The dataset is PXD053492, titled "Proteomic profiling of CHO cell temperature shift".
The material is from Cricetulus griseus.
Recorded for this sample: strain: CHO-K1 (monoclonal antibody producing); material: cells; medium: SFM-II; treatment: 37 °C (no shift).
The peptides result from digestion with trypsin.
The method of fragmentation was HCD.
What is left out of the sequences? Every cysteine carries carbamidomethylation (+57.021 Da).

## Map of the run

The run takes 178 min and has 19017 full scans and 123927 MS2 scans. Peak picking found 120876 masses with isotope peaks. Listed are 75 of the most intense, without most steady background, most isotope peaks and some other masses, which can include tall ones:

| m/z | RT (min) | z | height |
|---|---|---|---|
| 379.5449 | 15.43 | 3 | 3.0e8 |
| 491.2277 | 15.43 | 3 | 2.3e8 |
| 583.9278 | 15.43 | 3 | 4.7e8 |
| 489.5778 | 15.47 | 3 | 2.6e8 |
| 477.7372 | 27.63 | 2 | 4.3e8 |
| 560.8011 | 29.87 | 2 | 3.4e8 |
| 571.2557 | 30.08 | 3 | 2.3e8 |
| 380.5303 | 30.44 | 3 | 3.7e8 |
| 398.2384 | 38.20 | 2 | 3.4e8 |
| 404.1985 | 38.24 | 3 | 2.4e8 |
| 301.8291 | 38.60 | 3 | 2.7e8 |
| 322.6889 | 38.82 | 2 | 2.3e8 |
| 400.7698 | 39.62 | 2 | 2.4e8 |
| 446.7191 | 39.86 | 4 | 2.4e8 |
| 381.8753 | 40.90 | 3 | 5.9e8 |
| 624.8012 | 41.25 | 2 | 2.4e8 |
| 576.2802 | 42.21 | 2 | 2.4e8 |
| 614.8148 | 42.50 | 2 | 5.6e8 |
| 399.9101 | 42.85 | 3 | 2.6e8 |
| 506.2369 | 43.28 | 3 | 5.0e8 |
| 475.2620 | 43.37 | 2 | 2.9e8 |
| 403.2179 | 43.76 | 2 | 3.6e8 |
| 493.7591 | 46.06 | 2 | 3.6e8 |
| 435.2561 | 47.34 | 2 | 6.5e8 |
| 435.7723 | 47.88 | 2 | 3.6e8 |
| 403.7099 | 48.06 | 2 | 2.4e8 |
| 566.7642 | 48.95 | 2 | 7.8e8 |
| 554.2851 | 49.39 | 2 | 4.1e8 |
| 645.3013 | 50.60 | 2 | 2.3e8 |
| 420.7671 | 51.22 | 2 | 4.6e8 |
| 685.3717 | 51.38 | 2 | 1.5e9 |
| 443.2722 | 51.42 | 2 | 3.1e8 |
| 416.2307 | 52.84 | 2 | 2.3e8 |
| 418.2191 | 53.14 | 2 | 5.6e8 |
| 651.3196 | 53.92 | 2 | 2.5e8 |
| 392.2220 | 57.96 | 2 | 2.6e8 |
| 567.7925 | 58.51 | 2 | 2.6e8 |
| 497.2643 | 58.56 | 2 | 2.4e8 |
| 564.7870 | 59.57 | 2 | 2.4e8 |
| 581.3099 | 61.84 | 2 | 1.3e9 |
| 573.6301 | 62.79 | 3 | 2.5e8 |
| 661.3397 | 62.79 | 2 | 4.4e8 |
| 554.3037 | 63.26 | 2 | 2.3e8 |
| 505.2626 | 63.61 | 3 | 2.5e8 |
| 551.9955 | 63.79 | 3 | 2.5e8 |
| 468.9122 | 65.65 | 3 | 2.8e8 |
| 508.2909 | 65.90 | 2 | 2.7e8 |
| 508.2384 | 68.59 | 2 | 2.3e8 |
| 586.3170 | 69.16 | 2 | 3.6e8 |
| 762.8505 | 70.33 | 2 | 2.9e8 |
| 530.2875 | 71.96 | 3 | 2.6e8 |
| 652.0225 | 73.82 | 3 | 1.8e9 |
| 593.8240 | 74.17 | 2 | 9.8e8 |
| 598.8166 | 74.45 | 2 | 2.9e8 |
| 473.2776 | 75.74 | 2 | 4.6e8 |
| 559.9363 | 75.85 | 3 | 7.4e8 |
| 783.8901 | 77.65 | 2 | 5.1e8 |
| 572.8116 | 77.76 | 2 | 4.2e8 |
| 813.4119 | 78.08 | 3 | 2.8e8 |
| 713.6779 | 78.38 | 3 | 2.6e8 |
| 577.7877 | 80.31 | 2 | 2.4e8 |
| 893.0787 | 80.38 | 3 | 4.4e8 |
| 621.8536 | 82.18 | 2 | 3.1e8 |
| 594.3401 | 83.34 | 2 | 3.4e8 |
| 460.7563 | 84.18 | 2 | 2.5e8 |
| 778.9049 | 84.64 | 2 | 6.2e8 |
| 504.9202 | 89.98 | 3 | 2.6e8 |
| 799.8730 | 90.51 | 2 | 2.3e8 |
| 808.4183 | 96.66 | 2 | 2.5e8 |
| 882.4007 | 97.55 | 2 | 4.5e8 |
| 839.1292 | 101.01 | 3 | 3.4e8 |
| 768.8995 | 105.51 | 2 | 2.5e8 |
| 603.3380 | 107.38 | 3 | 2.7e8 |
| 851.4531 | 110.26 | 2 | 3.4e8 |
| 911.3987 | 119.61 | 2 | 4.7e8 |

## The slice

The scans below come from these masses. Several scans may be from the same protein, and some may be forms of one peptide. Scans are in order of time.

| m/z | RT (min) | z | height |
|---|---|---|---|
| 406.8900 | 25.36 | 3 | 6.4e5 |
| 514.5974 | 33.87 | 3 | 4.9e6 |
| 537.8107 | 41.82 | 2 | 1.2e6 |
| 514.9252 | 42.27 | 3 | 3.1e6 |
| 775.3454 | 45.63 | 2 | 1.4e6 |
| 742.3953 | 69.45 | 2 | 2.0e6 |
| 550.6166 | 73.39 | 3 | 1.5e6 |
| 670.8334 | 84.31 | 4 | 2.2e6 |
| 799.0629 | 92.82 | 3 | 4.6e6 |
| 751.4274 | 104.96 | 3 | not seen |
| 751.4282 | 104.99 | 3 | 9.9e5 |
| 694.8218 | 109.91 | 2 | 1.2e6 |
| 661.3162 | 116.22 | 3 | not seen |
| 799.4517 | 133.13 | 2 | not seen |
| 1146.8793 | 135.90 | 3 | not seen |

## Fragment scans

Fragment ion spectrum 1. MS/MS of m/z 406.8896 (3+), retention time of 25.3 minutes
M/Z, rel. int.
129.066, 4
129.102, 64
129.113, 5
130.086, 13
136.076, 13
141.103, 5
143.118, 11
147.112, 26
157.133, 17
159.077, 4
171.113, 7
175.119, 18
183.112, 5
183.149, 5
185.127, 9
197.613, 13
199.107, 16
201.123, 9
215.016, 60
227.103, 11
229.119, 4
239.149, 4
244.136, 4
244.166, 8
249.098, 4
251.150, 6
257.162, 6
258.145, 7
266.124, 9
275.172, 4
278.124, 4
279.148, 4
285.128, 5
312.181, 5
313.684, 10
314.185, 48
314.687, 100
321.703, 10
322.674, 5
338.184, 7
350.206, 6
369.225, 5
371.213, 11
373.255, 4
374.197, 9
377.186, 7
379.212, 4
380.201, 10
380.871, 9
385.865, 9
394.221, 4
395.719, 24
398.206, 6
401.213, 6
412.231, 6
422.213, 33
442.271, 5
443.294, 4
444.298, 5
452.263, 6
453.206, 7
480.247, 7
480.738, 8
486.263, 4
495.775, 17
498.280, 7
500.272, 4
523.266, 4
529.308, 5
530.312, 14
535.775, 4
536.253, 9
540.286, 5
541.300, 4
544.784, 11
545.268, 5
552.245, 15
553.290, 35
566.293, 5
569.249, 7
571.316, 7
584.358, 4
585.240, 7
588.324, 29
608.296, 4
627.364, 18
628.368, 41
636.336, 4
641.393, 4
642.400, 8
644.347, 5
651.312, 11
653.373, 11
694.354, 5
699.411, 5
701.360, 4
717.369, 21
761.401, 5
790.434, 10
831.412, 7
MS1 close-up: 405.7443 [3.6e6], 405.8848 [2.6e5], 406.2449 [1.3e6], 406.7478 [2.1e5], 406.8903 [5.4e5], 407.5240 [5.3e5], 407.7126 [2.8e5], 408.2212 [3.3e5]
Possible sequences:
  LDSLHLQHQK | confident
Protein: RIKEN cDNA 1810030O07 gene (CXHXorf38, G3GSG6)
Matched peaks:
* 129.10 = y1-H2O
* 553.29 = y9^2
* 147.11 = y1
* 395.72 = y6^2
* 495.78 = y8^2
* 130.09 = y1-NH3
* 653.37 = y5
* 544.78 = y9-NH3^2
* 790.43 = y6
* 201.12 = a2
* 258.15 = y2-NH3
* 401.21 = p-NH3^3
* 452.26 = y7^2
* 412.23 = y3
* 257.16 = y2-H2O
* 566.29 = b5
* 540.29 = y4
* 275.17 = y2
* 394.22 = y3-H2O
* 229.12 = b2
* 523.27 = y4-NH3
* 636.34 = y5-NH3

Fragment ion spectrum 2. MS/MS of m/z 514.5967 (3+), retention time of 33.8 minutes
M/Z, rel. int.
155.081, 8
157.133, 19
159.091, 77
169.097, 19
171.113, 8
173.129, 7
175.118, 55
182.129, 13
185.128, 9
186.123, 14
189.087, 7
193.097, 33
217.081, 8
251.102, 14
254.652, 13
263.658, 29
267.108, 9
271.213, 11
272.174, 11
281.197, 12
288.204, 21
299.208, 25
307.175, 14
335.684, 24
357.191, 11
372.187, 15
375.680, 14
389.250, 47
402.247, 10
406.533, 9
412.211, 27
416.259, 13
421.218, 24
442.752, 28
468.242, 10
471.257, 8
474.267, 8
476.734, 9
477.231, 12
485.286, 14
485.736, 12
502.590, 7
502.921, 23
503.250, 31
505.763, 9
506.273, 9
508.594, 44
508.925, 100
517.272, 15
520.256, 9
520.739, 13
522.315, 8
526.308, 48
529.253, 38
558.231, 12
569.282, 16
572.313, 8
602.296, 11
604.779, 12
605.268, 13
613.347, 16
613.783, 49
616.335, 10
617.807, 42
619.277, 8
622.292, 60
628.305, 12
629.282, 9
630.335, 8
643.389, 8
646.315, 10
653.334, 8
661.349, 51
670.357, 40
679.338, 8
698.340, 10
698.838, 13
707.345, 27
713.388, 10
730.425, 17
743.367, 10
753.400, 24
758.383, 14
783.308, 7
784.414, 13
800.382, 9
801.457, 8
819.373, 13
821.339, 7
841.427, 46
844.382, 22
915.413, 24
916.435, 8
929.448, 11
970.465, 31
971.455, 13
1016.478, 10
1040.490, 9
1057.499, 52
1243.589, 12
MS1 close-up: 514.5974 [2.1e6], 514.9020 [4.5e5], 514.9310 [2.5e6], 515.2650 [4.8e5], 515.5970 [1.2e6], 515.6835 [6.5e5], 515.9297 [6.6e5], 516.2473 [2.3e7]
Possible sequences:
  KGIWSEGNGSHTIR | confident
Protein: Staphylococcal nuclease domain-containing protein (Snd1, A0A9J7JA06)
Matched peaks:
* 508.93 = p-NH3^3
* 159.09 = Imm-W
* 622.29 = y11^2
* 175.12 = y1
* 1057.50 = y10
* 613.78 = y11-NH3^2
* 526.31 = y4
* 389.25 = y3
* 841.43 = y8
* 508.59 = p-H2O^3
* 670.36 = y6
* 529.25 = y10^2
* 970.47 = y9
* 263.66 = y4^2
* 412.21 = y8-H2O^2
* 707.35 = y13^2
* 299.21 = b3
* 421.22 = y8^2
* 335.68 = y6^2
* 288.20 = y2
* 169.10 = b2-NH3
* 613.35 = y5
* 307.18 = y5^2
* 186.12 = b2
* 758.38 = b7
* 485.29 = b4
* 784.41 = y7
* 698.84 = y13-NH3^2
* 520.74 = y10-NH3^2
* 254.65 = y4-H2O^2
* 281.20 = b3-H2O
* 485.74 = y9^2
* 1243.59 = y11
* 477.23 = y9-NH3^2
* 929.45 = b9
* 357.19 = internal GIW
* 271.21 = a3
* 698.34 = y13-H2O^2
* 1016.48 = b10
* 476.73 = y9-H2O^2
* 217.08 = internal SE
* 653.33 = y6-NH3
* 171.11 = internal GI
* 572.31 = b5
* 619.28 = b12-NH3^2
* 189.09 = internal SE-CO
Probably co-isolated: HEYQANGPEDLNR/3 at m/z 514.90, with b2 267.11, y3 402.25, y4 517.27, b4 558.23, y5 646.32, y6 743.37

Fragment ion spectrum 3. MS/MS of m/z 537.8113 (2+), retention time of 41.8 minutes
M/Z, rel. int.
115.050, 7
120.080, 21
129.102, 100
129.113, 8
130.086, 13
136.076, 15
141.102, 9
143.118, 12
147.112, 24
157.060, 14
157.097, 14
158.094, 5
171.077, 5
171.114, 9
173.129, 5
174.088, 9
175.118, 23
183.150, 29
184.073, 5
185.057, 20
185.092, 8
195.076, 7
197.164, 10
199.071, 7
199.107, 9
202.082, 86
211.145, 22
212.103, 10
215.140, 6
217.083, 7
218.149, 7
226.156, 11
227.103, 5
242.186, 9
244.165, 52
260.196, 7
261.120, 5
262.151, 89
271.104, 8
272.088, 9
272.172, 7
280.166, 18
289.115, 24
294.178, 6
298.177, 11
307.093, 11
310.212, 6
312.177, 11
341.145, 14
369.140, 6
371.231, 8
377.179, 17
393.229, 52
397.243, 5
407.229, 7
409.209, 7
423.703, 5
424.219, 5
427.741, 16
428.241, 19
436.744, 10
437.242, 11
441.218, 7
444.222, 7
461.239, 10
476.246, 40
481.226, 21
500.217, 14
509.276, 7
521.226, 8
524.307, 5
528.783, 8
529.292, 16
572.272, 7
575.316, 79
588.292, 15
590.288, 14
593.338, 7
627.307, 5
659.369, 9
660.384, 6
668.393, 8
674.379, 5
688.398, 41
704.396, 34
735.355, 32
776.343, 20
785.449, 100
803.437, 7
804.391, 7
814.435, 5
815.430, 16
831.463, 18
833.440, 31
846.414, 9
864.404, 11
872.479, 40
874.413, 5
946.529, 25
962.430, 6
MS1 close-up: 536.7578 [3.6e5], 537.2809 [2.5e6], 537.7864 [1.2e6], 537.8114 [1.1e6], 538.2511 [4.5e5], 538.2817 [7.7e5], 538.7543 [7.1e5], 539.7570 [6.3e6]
Possible sequences:
  KIEPSLYPK | confident
Protein: RNA polymerase II-associated protein 3 (Rpap3, A0A061IKA8)
Matched peaks:
* 129.10 = y1-H2O
* 244.17 = y2
* 704.40 = y6
* 833.44 = y7
* 946.53 = y8
* 147.11 = y1
* 831.46 = b7
* 815.43 = y7-H2O
* 529.29 = p-NH3^2
* 136.08 = Imm-Y
* 130.09 = y1-NH3
* 226.16 = y2-H2O
* 242.19 = b2
* 668.39 = b6
* 371.23 = b3
* 407.23 = y3
* 814.44 = b7-NH3
Probably co-isolated: SNSPIVVDSR/2 at m/z 537.28, with y1 175.12, b2 202.08, y2 262.15, b3 289.12, y3 377.18, y4 476.25, y5 575.32, y6 688.40, y7 785.45, y8 872.48

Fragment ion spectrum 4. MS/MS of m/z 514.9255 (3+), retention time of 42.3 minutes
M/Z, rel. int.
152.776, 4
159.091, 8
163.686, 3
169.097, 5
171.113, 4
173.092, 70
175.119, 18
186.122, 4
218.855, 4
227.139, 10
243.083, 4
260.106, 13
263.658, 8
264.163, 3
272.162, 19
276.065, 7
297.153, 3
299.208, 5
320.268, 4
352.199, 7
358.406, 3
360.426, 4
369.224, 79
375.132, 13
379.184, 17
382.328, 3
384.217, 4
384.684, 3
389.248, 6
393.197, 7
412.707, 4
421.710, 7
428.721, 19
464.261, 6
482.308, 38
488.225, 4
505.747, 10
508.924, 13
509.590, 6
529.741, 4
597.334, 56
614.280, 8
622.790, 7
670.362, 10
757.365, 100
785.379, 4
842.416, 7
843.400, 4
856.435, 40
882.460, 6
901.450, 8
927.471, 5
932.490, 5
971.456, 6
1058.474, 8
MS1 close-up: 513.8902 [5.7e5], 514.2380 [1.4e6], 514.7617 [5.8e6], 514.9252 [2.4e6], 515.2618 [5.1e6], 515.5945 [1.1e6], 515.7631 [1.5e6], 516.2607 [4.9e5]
Against scan 2, the neutral mass is about 0.99 Da heavier. The peaks in common include scan 2's b2, b3, y1, y3, y4^2 and y6. Moved by the same mass, divided by the ion's charge: that scan's y8 to 842.42, y8^2 to 421.71, y9 to 971.46, y10 to 1058.47, y10^2 to 529.74.
Possible sequences:
  KGIWSEGN(deam)GSHTIR | confident
Protein: Staphylococcal nuclease domain-containing protein (Snd1, A0A9J7JA06)
Matched peaks:
* 175.12 = y1
* 508.92 = p-H2O^3
* 670.36 = y6
* 614.28 = y11-NH3^2
* 1058.47 = y10
* 159.09 = Imm-W
* 263.66 = y4^2
* 842.42 = y8
* 393.20 = y7^2
* 421.71 = y8^2
* 622.79 = y11^2
* 971.46 = y9
* 389.25 = y3
* 299.21 = b3
* 169.10 = b2-NH3
* 529.74 = y10^2
* 186.12 = b2
* 785.38 = y7
* 412.71 = y8-H2O^2
* 384.68 = y7-NH3^2

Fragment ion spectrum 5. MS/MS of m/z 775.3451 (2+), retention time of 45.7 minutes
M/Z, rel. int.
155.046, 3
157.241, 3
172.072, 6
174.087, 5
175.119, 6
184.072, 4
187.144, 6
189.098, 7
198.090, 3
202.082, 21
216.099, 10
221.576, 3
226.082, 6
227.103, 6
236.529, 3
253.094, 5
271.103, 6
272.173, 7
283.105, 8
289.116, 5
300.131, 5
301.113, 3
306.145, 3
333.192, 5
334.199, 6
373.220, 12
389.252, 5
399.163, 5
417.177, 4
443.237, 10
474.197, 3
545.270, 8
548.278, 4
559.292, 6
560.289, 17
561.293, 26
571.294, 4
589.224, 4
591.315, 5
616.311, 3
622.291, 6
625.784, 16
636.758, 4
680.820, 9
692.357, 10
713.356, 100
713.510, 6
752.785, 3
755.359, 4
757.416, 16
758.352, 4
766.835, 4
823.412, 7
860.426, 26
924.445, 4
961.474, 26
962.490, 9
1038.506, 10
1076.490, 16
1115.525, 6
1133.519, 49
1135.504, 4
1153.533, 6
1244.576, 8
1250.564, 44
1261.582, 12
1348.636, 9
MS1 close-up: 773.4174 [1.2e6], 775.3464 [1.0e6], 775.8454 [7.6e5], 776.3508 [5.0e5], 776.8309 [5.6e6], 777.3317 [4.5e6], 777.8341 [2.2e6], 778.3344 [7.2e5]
Possible sequences:
  NSSQGDTFPAGDTPR | confident
Protein: RNA polymerase II-associated protein 3 (Rpap3, A0A061IKA8)
Matched peaks:
* 713.36 = y7
* 1133.52 = y11
* 860.43 = y8
* 961.47 = y9
* 202.08 = b2
* 1076.49 = y10
* 1261.58 = y12
* 373.22 = y3
* 216.10 = internal SQ
* 1348.64 = y13
* 545.27 = y5
* 1244.58 = y12-NH3
* 272.17 = y2
* 271.10 = b3-H2O
* 1115.53 = y11-H2O
* 175.12 = y1
* 622.29 = y12-H2O^2
* 174.09 = a2
* 289.12 = b3
* 399.16 = b4-H2O
* 589.22 = b6
* 766.84 = p-NH3^2
* 417.18 = b4
* 184.07 = b2-H2O
* 301.11 = internal QGD
* 616.31 = y6
* 474.20 = b5
* 198.09 = internal SQ-H2O

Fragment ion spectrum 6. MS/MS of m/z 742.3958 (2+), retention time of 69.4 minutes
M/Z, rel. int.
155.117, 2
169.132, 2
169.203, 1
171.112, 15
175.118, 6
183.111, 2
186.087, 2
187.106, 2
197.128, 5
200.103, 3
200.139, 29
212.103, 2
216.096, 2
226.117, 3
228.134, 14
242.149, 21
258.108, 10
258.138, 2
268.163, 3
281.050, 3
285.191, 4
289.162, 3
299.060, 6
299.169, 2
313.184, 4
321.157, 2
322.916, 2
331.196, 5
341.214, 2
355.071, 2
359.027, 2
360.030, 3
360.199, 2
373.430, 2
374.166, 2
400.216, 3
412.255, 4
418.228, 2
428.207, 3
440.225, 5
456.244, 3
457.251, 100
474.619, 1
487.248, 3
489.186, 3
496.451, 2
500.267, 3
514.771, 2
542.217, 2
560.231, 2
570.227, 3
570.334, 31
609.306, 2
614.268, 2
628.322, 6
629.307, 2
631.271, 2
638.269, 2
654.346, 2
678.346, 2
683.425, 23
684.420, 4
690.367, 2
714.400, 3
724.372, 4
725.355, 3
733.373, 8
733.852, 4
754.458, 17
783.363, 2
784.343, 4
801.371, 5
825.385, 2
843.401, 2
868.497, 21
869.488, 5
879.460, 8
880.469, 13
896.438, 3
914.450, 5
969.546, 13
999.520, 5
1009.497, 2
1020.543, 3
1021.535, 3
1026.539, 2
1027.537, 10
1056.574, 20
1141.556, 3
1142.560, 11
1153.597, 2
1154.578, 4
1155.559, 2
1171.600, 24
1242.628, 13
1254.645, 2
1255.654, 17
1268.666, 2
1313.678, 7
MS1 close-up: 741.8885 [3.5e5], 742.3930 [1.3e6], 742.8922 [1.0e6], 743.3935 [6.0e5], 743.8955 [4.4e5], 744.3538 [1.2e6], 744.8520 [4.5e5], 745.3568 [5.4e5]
Possible sequences:
  GIAADSTNALLPANR | confident
Protein: RNA polymerase II-associated protein 3 (Rpap3, A0A061IKA8)
Matched peaks:
* 457.25 = y4
* 570.33 = y5
* 1171.60 = y11
* 683.43 = y6
* 868.50 = y8
* 242.15 = b3
* 1056.57 = y10
* 754.46 = y7
* 171.11 = b2
* 1242.63 = y12
* 969.55 = y9
* 1027.54 = b11
* 258.11 = internal AAD
* 1313.68 = y13
* 175.12 = y1
* 440.23 = y4-NH3
* 914.45 = b10
* 801.37 = b9
* 1154.58 = y11-NH3
* 784.34 = b9-NH3
* 313.18 = b4
* 285.19 = a4
* 412.26 = internal NALL
* 896.44 = b10-H2O
* 400.22 = a5
* 289.16 = y2
* 428.21 = b5
* 1153.60 = y11-H2O
* 299.17 = internal NAL
* 783.36 = b9-H2O
* 360.20 = y3
* 186.09 = internal NA
* 374.17 = internal STNA
* 216.10 = internal TN
Probably co-isolated: NILDFPQHVSPSK/2 at m/z 741.39, with b2 228.13, y3 331.20, b3 341.21, y4 418.23, b4 456.24, y8 879.46, y9 1026.54, y10 1141.56, y11 1254.65

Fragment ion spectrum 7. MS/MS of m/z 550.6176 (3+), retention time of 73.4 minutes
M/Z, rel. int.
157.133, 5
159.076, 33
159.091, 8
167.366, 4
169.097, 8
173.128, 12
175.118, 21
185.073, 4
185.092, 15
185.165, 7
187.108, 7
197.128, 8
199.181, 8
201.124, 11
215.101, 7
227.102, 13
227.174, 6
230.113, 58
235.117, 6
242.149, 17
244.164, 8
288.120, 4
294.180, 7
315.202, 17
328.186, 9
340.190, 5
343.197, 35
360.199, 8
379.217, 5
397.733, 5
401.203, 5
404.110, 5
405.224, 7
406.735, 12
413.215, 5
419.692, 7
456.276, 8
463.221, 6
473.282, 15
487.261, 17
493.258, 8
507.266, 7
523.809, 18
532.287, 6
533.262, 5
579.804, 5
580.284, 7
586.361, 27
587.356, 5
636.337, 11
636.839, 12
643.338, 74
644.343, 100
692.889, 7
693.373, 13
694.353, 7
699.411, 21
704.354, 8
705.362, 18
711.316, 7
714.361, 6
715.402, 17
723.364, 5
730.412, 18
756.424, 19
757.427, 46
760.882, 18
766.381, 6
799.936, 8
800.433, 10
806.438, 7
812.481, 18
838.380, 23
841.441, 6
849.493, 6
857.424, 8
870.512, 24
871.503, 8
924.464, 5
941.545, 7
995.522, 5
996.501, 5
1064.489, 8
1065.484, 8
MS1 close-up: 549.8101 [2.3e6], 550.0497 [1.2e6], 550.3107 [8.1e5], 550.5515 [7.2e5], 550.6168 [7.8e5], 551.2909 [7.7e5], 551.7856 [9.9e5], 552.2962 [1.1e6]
Possible sequences:
  GPRPWEDPELLQGR | probable
Protein: Cytochrome c oxidase assembly protein COX16 homolog, mitochondrial (LOC100758725, G3H1N2)
Matched peaks:
* 586.36 = y5
* 838.38 = b7
* 175.12 = y1
* 715.40 = y6
* 473.28 = y4
* 406.74 = y7^2
* 1065.48 = b9+i
* 1064.49 = b9
* 360.20 = y3
* 159.09 = Imm-W
* 580.28 = b10-H2O^2
* 419.69 = b7^2
* 397.73 = y7-H2O^2
* 723.36 = b6

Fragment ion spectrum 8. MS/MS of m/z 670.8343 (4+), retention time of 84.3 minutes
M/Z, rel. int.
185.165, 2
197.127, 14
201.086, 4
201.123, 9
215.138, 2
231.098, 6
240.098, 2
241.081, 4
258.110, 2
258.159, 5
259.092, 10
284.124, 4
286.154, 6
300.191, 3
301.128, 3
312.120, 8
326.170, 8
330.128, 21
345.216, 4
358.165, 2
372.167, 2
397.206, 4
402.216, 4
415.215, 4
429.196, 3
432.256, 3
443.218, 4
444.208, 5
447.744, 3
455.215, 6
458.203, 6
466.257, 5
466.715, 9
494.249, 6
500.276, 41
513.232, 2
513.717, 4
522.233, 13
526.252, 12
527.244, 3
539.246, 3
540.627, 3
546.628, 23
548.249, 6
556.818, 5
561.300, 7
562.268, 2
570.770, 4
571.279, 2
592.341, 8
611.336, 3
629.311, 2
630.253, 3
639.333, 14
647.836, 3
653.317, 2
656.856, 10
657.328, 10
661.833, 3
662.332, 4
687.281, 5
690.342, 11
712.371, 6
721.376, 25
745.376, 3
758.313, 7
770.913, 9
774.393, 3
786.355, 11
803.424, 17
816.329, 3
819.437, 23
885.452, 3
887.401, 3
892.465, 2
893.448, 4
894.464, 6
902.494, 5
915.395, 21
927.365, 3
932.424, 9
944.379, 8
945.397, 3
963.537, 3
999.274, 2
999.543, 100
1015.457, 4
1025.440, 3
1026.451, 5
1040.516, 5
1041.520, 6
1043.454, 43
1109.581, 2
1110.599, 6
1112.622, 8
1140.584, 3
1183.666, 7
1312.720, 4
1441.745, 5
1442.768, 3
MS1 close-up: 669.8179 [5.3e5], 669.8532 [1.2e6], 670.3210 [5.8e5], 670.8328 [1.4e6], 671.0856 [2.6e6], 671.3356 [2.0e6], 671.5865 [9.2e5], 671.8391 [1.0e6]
Possible sequences:
  VWAHYEEQPVEEALPVLEEKER | confident
Protein: Staphylococcal nuclease domain-containing protein (Snd1, A0A9J7JA06)
Matched peaks:
* 999.54 = y8
* 1043.45 = b8
* 500.28 = y8^2
* 721.38 = y12^2
* 819.44 = y14^2
* 546.63 = y14^3
* 330.13 = internal EEA
* 915.40 = b7
* 803.42 = y6
* 197.13 = internal PV
* 639.33 = internal PVEEAL
* 522.23 = b8^2
* 526.25 = internal PVEEA
* 690.34 = y5
* 786.36 = b6
* 259.09 = internal EE
* 656.86 = y11^2
* 770.91 = y13^2
* 326.17 = internal PVE
* 1112.62 = y9
* 592.34 = y10^2
* 312.12 = internal EEA-H2O
* 1183.67 = y10
* 561.30 = y4
* 712.37 = y12-H2O^2
* 494.25 = b4
* 458.20 = b7^2
* 231.10 = internal EE-CO
* 286.15 = b2
* 455.22 = internal PVEE
* 258.16 = a2
* 1441.75 = y12
* 556.82 = y9^2
* 902.49 = y7
* 466.26 = a4
* 241.08 = internal EE-H2O
* 1312.72 = y11
* 513.72 = b8-NH3^2
* 1015.46 = a8
* 201.09 = internal EA
* 402.22 = y6^2
* 429.20 = internal VEEA
* 432.26 = y3
* 301.13 = internal HY
* 1025.44 = b8-H2O
* 887.40 = a7
* 258.11 = internal EQ
* 513.23 = b8-H2O^2
* 372.17 = internal AHY
* 240.10 = internal EQ-H2O

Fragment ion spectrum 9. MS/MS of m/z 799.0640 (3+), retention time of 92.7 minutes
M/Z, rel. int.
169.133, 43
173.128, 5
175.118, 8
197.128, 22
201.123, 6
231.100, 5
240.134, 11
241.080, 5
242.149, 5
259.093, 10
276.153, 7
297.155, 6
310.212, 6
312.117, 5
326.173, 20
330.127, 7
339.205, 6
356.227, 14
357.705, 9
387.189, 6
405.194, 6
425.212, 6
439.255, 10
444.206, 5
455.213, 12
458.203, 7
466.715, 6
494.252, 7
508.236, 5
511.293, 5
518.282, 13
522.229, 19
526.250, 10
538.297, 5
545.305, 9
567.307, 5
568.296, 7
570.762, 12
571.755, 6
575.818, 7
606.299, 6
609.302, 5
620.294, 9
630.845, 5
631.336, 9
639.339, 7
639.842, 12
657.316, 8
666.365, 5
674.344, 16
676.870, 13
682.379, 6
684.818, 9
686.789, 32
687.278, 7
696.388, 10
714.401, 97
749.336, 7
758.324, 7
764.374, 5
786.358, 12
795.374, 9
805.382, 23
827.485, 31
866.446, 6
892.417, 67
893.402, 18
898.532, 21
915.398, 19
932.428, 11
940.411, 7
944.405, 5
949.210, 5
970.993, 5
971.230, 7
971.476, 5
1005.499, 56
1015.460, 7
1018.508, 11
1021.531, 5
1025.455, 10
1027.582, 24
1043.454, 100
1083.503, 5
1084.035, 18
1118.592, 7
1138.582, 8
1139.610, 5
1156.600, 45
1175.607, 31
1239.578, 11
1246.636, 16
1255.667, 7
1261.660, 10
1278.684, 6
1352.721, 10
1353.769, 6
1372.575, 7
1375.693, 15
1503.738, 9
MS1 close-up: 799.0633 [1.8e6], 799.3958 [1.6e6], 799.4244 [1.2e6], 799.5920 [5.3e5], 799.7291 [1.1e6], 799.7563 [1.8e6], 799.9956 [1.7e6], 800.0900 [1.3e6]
Against scan 8, this peptide measures about 285.14 Da lighter. Recurring here: that scan's b4, b6, b7, b7^2, b8 and b8^2. Shifted by that mass, divided by the ion's charge: scan 8's y5 to 405.19 (y3 here), y6 to 518.28 (y4 here), y8 to 714.40 (y6 here), y8^2 to 357.71 (y6^2 here), y9 to 827.49 (y7 here).
Possible sequences:
  VWAHYEEQPVEEALPVLEEK | confident
Protein: Staphylococcal nuclease domain-containing protein (Snd1, A0A9J7JA06)
Matched peaks:
* 1043.45 = b8
* 714.40 = y6
* 1156.60 = y10
* 169.13 = internal PV-CO
* 827.49 = y7
* 1027.58 = y9
* 197.13 = internal PV
* 898.53 = y8
* 326.17 = internal PVE
* 915.40 = b7
* 522.23 = b8^2
* 518.28 = y4
* 676.87 = y12^2
* 786.36 = b6
* 455.21 = internal PVEE
* 570.76 = b9^2
* 1239.58 = b10
* 1352.72 = y12
* 439.26 = internal PVLE
* 696.39 = y6-H2O
* 1025.46 = b8-H2O
* 259.09 = internal EE
* 526.25 = internal PVEEA
* 684.82 = b11^2
* 620.29 = b10^2
* 357.71 = y6^2
* 657.32 = b5
* 1138.58 = y10-H2O
* 568.30 = internal PVLEE
* 749.34 = b12^2
* 494.25 = b4
* 1255.67 = y11
* 1015.46 = a8
* 330.13 = internal EEA
* 458.20 = b7^2
* 276.15 = y2
* 405.19 = y3
* 387.19 = y3-H2O
* 310.21 = internal LPV
* 241.08 = internal EE-H2O
* 312.12 = internal EEA-H2O
Probably co-isolated: QKVPAQQLQEAGILSMEELQR/3 at m/z 799.42, with y1 175.12, b3 356.23, y4 545.31, y5 674.34, y6 805.38, y7 892.42, y8 1005.50, y9 1118.59, y10 1175.61, b12 1278.68, y12 1375.69, y13 1503.74

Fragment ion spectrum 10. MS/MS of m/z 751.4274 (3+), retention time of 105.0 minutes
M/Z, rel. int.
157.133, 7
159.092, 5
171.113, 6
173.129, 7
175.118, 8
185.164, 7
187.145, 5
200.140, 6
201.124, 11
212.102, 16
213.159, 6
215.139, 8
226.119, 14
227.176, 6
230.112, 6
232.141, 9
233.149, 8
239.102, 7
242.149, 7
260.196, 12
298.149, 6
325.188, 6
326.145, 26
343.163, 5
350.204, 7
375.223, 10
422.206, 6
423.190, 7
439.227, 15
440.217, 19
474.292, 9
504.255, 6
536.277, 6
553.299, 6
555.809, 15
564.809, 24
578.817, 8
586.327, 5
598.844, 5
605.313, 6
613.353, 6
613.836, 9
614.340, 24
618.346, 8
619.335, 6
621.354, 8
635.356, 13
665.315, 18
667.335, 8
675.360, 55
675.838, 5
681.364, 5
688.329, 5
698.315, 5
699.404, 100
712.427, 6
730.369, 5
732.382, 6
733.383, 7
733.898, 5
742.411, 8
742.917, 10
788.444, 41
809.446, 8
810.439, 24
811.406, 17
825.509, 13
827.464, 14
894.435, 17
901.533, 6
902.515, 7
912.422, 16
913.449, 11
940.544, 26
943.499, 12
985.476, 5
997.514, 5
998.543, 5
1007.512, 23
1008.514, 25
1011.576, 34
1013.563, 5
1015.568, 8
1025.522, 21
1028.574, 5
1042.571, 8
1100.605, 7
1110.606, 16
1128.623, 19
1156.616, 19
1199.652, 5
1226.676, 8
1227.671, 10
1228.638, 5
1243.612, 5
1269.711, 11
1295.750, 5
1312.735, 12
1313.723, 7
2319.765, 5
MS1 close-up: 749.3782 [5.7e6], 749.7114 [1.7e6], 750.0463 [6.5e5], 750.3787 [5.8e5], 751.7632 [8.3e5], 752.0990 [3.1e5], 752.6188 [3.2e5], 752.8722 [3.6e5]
Possible sequences:
  VLKIEEISDTLALQPQVDLK | confident
Protein: RNA polymerase II-associated protein 3 (Rpap3, A0A061IKA8)
Matched peaks:
* 699.40 = y6
* 1011.58 = y9
* 940.54 = y8
* 564.81 = b10^2
* 810.44 = y7-NH3
* 1128.62 = b10
* 440.22 = internal PQVD
* 1110.61 = b10-H2O
* 555.81 = b10-H2O^2
* 827.46 = y7
* 825.51 = b7
* 260.20 = y2
* 1312.74 = b12
* 375.22 = y3
* 474.29 = y4
* 621.35 = b11^2
* 809.45 = y7-H2O
* 185.16 = a2
* 350.20 = y6^2
* 325.19 = internal PQV
* 712.43 = b6
* 553.30 = internal PQVDL
* 213.16 = b2
* 613.35 = y11^2
* 343.16 = internal QVD

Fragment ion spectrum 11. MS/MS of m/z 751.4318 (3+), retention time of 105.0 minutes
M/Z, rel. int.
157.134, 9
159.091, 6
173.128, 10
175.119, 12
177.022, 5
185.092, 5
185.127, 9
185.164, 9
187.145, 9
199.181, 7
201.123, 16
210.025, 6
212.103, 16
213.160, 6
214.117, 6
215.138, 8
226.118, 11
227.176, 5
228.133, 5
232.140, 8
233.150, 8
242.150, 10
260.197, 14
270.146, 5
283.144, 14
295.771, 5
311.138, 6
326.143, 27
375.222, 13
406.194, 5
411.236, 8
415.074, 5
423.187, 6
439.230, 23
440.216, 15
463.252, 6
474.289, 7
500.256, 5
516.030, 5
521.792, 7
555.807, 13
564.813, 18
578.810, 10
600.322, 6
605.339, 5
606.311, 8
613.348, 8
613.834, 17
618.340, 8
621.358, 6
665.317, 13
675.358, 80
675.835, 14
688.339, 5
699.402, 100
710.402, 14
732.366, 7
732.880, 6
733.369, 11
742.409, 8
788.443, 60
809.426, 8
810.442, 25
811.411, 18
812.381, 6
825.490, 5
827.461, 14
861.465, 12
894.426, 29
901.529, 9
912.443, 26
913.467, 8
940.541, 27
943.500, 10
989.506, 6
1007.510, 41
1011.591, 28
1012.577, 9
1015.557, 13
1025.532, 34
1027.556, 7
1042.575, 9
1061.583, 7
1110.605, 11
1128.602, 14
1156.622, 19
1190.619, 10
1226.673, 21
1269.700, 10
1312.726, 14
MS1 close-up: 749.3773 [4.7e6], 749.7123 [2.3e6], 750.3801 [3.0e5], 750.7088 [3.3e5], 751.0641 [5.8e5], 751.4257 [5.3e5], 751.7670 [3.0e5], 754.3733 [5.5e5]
Same precursor as scan 10 and at about the same time. Shared peaks include that scan's b12, y2, y3, y4, y6, y7, y8 and y9.
Possible sequences:
  VLKIEEISDTLALQPQVDLK | probable
Protein: RNA polymerase II-associated protein 3 (Rpap3, A0A061IKA8)
Matched peaks:
* 699.40 = y6
* 1011.59 = y9
* 940.54 = y8
* 810.44 = y7-NH3
* 564.81 = b10^2
* 440.22 = internal PQVD
* 260.20 = y2
* 827.46 = y7
* 1128.60 = b10
* 1312.73 = b12
* 555.81 = b10-H2O^2
* 375.22 = y3
* 1110.61 = b10-H2O
* 185.16 = a2
* 474.29 = y4
* 1027.56 = b9
* 621.36 = b11^2
* 213.16 = b2

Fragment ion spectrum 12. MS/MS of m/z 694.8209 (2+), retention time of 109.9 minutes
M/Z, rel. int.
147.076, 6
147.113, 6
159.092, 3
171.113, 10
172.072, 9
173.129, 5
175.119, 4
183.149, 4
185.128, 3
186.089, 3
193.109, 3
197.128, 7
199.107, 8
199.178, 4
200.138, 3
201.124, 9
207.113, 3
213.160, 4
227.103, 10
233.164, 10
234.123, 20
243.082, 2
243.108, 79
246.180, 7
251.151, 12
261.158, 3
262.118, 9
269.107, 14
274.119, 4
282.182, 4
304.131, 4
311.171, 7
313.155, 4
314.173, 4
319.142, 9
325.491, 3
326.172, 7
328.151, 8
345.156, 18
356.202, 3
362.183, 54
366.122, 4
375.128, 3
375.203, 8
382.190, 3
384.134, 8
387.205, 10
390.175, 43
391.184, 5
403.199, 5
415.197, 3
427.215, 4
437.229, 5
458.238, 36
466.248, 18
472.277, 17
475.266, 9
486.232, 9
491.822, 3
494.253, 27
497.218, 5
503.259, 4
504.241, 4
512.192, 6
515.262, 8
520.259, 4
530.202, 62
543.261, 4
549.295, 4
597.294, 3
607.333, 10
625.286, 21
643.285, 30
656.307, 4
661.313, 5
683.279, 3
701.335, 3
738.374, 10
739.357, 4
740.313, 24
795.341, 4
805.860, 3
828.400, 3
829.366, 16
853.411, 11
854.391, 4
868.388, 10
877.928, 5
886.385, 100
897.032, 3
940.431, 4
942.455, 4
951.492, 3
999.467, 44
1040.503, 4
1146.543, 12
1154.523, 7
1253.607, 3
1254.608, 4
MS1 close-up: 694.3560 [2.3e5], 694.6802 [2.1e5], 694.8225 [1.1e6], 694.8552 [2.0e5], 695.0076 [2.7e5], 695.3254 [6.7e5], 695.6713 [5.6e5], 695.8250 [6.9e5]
Possible sequences:
  AGNFIGWLHMDGA | confident
Protein: Staphylococcal nuclease domain-containing protein (Snd1, A0A9J7JA06)
Matched peaks:
* 886.39 = y8
* 243.11 = b3
* 530.20 = y5
* 362.18 = a4
* 999.47 = y9
* 390.18 = b4
* 643.29 = y6
* 494.25 = internal GWLH
* 234.12 = internal NF-CO
* 829.37 = y7
* 269.11 = internal HM
* 1146.54 = y10
* 251.15 = internal LH
* 171.11 = internal IG
* 233.16 = internal FI-CO
* 172.07 = internal GN
* 262.12 = internal NF
* 319.14 = internal GNF
* 486.23 = b5-NH3
* 475.27 = a5
* 384.13 = internal HMD
* 375.20 = internal NFI
* 512.19 = y5-H2O
* 147.08 = y2
* 497.22 = internal LHMD
* 437.23 = internal WLH
* 543.26 = b6-NH3
* 503.26 = b5
* 375.13 = y4-H2O
* 159.09 = Imm-W
* 382.19 = internal LHM
* 261.16 = internal FI

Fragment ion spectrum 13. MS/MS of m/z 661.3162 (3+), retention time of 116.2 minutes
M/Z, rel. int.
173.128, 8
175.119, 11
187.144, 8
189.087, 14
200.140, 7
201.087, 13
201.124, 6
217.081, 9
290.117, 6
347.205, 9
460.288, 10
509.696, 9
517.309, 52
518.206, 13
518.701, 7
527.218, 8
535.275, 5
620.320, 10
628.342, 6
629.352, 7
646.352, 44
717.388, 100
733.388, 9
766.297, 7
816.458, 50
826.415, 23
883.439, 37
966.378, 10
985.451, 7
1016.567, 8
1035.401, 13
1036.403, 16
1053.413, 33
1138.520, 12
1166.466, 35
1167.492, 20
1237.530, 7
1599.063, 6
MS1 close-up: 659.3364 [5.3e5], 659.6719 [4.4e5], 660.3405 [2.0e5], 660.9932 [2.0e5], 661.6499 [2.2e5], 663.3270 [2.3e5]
Possible sequences:
  DTNGENIAESLVAEGLATR with a sodium ion in place of a proton (+21.982 Da); the site is not settled | probable
Protein: Staphylococcal nuclease domain-containing protein (Snd1, A0A9J7JA06)
Matched peaks:
* 717.39 = y7
* 517.31 = y5
* 816.46 = y8
* 646.35 = y6
* 883.44 = y17^2
* 1053.41 = b10
* 826.42 = y16^2
* 1036.40 = b10-H2O+i
* 189.09 = a2
* 1035.40 = b10-H2O
* 201.09 = internal AE
* 175.12 = y1
* 966.38 = b9
* 460.29 = y4
* 217.08 = b2
* 733.39 = y14^2
* 347.21 = y3
* 173.13 = internal SL-CO
* 1016.57 = y10
* 201.12 = internal SL
* 628.34 = y6-H2O

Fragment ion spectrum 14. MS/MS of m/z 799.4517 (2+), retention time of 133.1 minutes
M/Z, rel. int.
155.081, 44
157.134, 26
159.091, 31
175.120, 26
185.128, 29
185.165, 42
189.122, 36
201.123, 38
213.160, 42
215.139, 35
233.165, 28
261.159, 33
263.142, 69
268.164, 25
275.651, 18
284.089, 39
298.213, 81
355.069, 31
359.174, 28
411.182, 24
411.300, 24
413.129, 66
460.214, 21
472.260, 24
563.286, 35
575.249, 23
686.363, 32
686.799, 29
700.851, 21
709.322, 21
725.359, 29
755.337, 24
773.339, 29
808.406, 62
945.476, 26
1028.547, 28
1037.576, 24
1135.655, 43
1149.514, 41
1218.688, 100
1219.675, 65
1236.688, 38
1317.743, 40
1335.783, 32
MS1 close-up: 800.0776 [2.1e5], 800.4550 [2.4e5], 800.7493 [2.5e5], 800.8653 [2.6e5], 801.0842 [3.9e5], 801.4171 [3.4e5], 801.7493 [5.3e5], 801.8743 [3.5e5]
Possible sequences:
  ALLLPDHYLVTVML | probable
Protein: Staphylococcal nuclease domain-containing protein (Snd1, A0A9J7JA06)
Matched peaks:
* 1218.69 = b11-H2O
* 298.21 = b3
* 263.14 = y2
* 1135.66 = b10
* 1317.74 = b12-H2O
* 1236.69 = b11
* 1335.78 = b12
* 185.13 = b2
* 725.36 = internal PDHYLV
* 157.13 = a2
* 411.30 = b4

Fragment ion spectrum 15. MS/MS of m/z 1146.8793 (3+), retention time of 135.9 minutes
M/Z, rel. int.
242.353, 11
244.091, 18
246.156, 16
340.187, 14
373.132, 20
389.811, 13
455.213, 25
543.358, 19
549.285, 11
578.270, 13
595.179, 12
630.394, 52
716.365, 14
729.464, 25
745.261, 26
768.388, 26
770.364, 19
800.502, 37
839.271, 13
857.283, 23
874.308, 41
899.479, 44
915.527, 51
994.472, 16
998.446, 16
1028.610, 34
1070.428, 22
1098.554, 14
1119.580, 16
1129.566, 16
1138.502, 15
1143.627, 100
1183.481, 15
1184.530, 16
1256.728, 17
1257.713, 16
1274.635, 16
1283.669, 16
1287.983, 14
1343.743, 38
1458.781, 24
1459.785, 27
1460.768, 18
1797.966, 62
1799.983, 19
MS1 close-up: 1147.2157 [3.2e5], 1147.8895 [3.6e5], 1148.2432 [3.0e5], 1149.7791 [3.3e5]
Possible sequences:
  NEEENEEPVLQSNEPELDSIDLDAVSALLAR | confident
Protein: Protein WWC2 isoform X2 (Wwc2, A0A8C2MD22)
Matched peaks:
* 1143.63 = y11
* 1797.97 = y17
* 630.39 = y6
* 915.53 = y9
* 899.48 = y17^2
* 874.31 = b7
* 1343.74 = y13
* 800.50 = y8
* 1028.61 = y10
* 1459.79 = y14+i
* 745.26 = b6
* 455.21 = internal EEPV
* 729.46 = y7
* 1458.78 = y14
* 857.28 = b7-NH3
* 1070.43 = b9
* 373.13 = b3
* 543.36 = y5
* 244.09 = b2
* 1256.73 = y12
* 246.16 = y2
* 1119.58 = y21-H2O^2
* 340.19 = internal PEL

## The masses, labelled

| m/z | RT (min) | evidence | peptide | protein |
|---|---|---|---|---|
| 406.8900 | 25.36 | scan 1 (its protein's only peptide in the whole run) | LDSLHLQHQK | CXHXorf38 (rests on one peptide) |
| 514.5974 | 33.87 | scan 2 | KGIWSEGNGSHTIR | Snd1 |
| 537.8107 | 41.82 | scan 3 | KIEPSLYPK | Rpap3 |
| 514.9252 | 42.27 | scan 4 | KGIWSEGN(deam)GSHTIR | Snd1 |
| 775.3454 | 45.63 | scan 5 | NSSQGDTFPAGDTPR | Rpap3 |
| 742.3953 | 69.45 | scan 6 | GIAADSTNALLPANR | Rpap3 |
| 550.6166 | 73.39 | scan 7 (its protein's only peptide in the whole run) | GPRPWEDPELLQGR | Cytochrome c oxidase assembly protein COX16 homolog, mitochondrial (G3H1N2) (rests on one peptide) |
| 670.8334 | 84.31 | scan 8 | VWAHYEEQPVEEALPVLEEKER | Snd1 |
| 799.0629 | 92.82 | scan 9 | VWAHYEEQPVEEALPVLEEK | Snd1 |
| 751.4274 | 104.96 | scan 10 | VLKIEEISDTLALQPQVDLK | Rpap3 |
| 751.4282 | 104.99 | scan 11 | VLKIEEISDTLALQPQVDLK | Rpap3 |
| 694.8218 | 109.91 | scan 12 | AGNFIGWLHMDGA | Snd1 |
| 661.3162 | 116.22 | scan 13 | DTNGENIAESLVAEGLATR with a sodium ion in place of a proton (+21.982 Da) (unlocalised) | Snd1 |
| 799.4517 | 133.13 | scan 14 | ALLLPDHYLVTVML | Snd1 |
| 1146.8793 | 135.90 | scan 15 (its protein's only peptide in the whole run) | NEEENEEPVLQSNEPELDSIDLDAVSALLAR | Wwc2 (rests on one peptide) |

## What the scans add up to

- Scans 2, 4, 8, 9, 12, 13 and 14: 6 peptides of Staphylococcal nuclease domain-containing protein (Snd1, A0A9J7JA06). These scans cover residues 117-135, 161-174, 210-223, 604-616 and 657-678 of its 921 residues.
- Scans 3, 5, 6, 10 and 11: 4 peptides of RNA polymerase II-associated protein 3 (Rpap3, A0A061IKA8). These scans cover residues 308-322, 475-489, 492-511 and 568-576 of its 661 residues.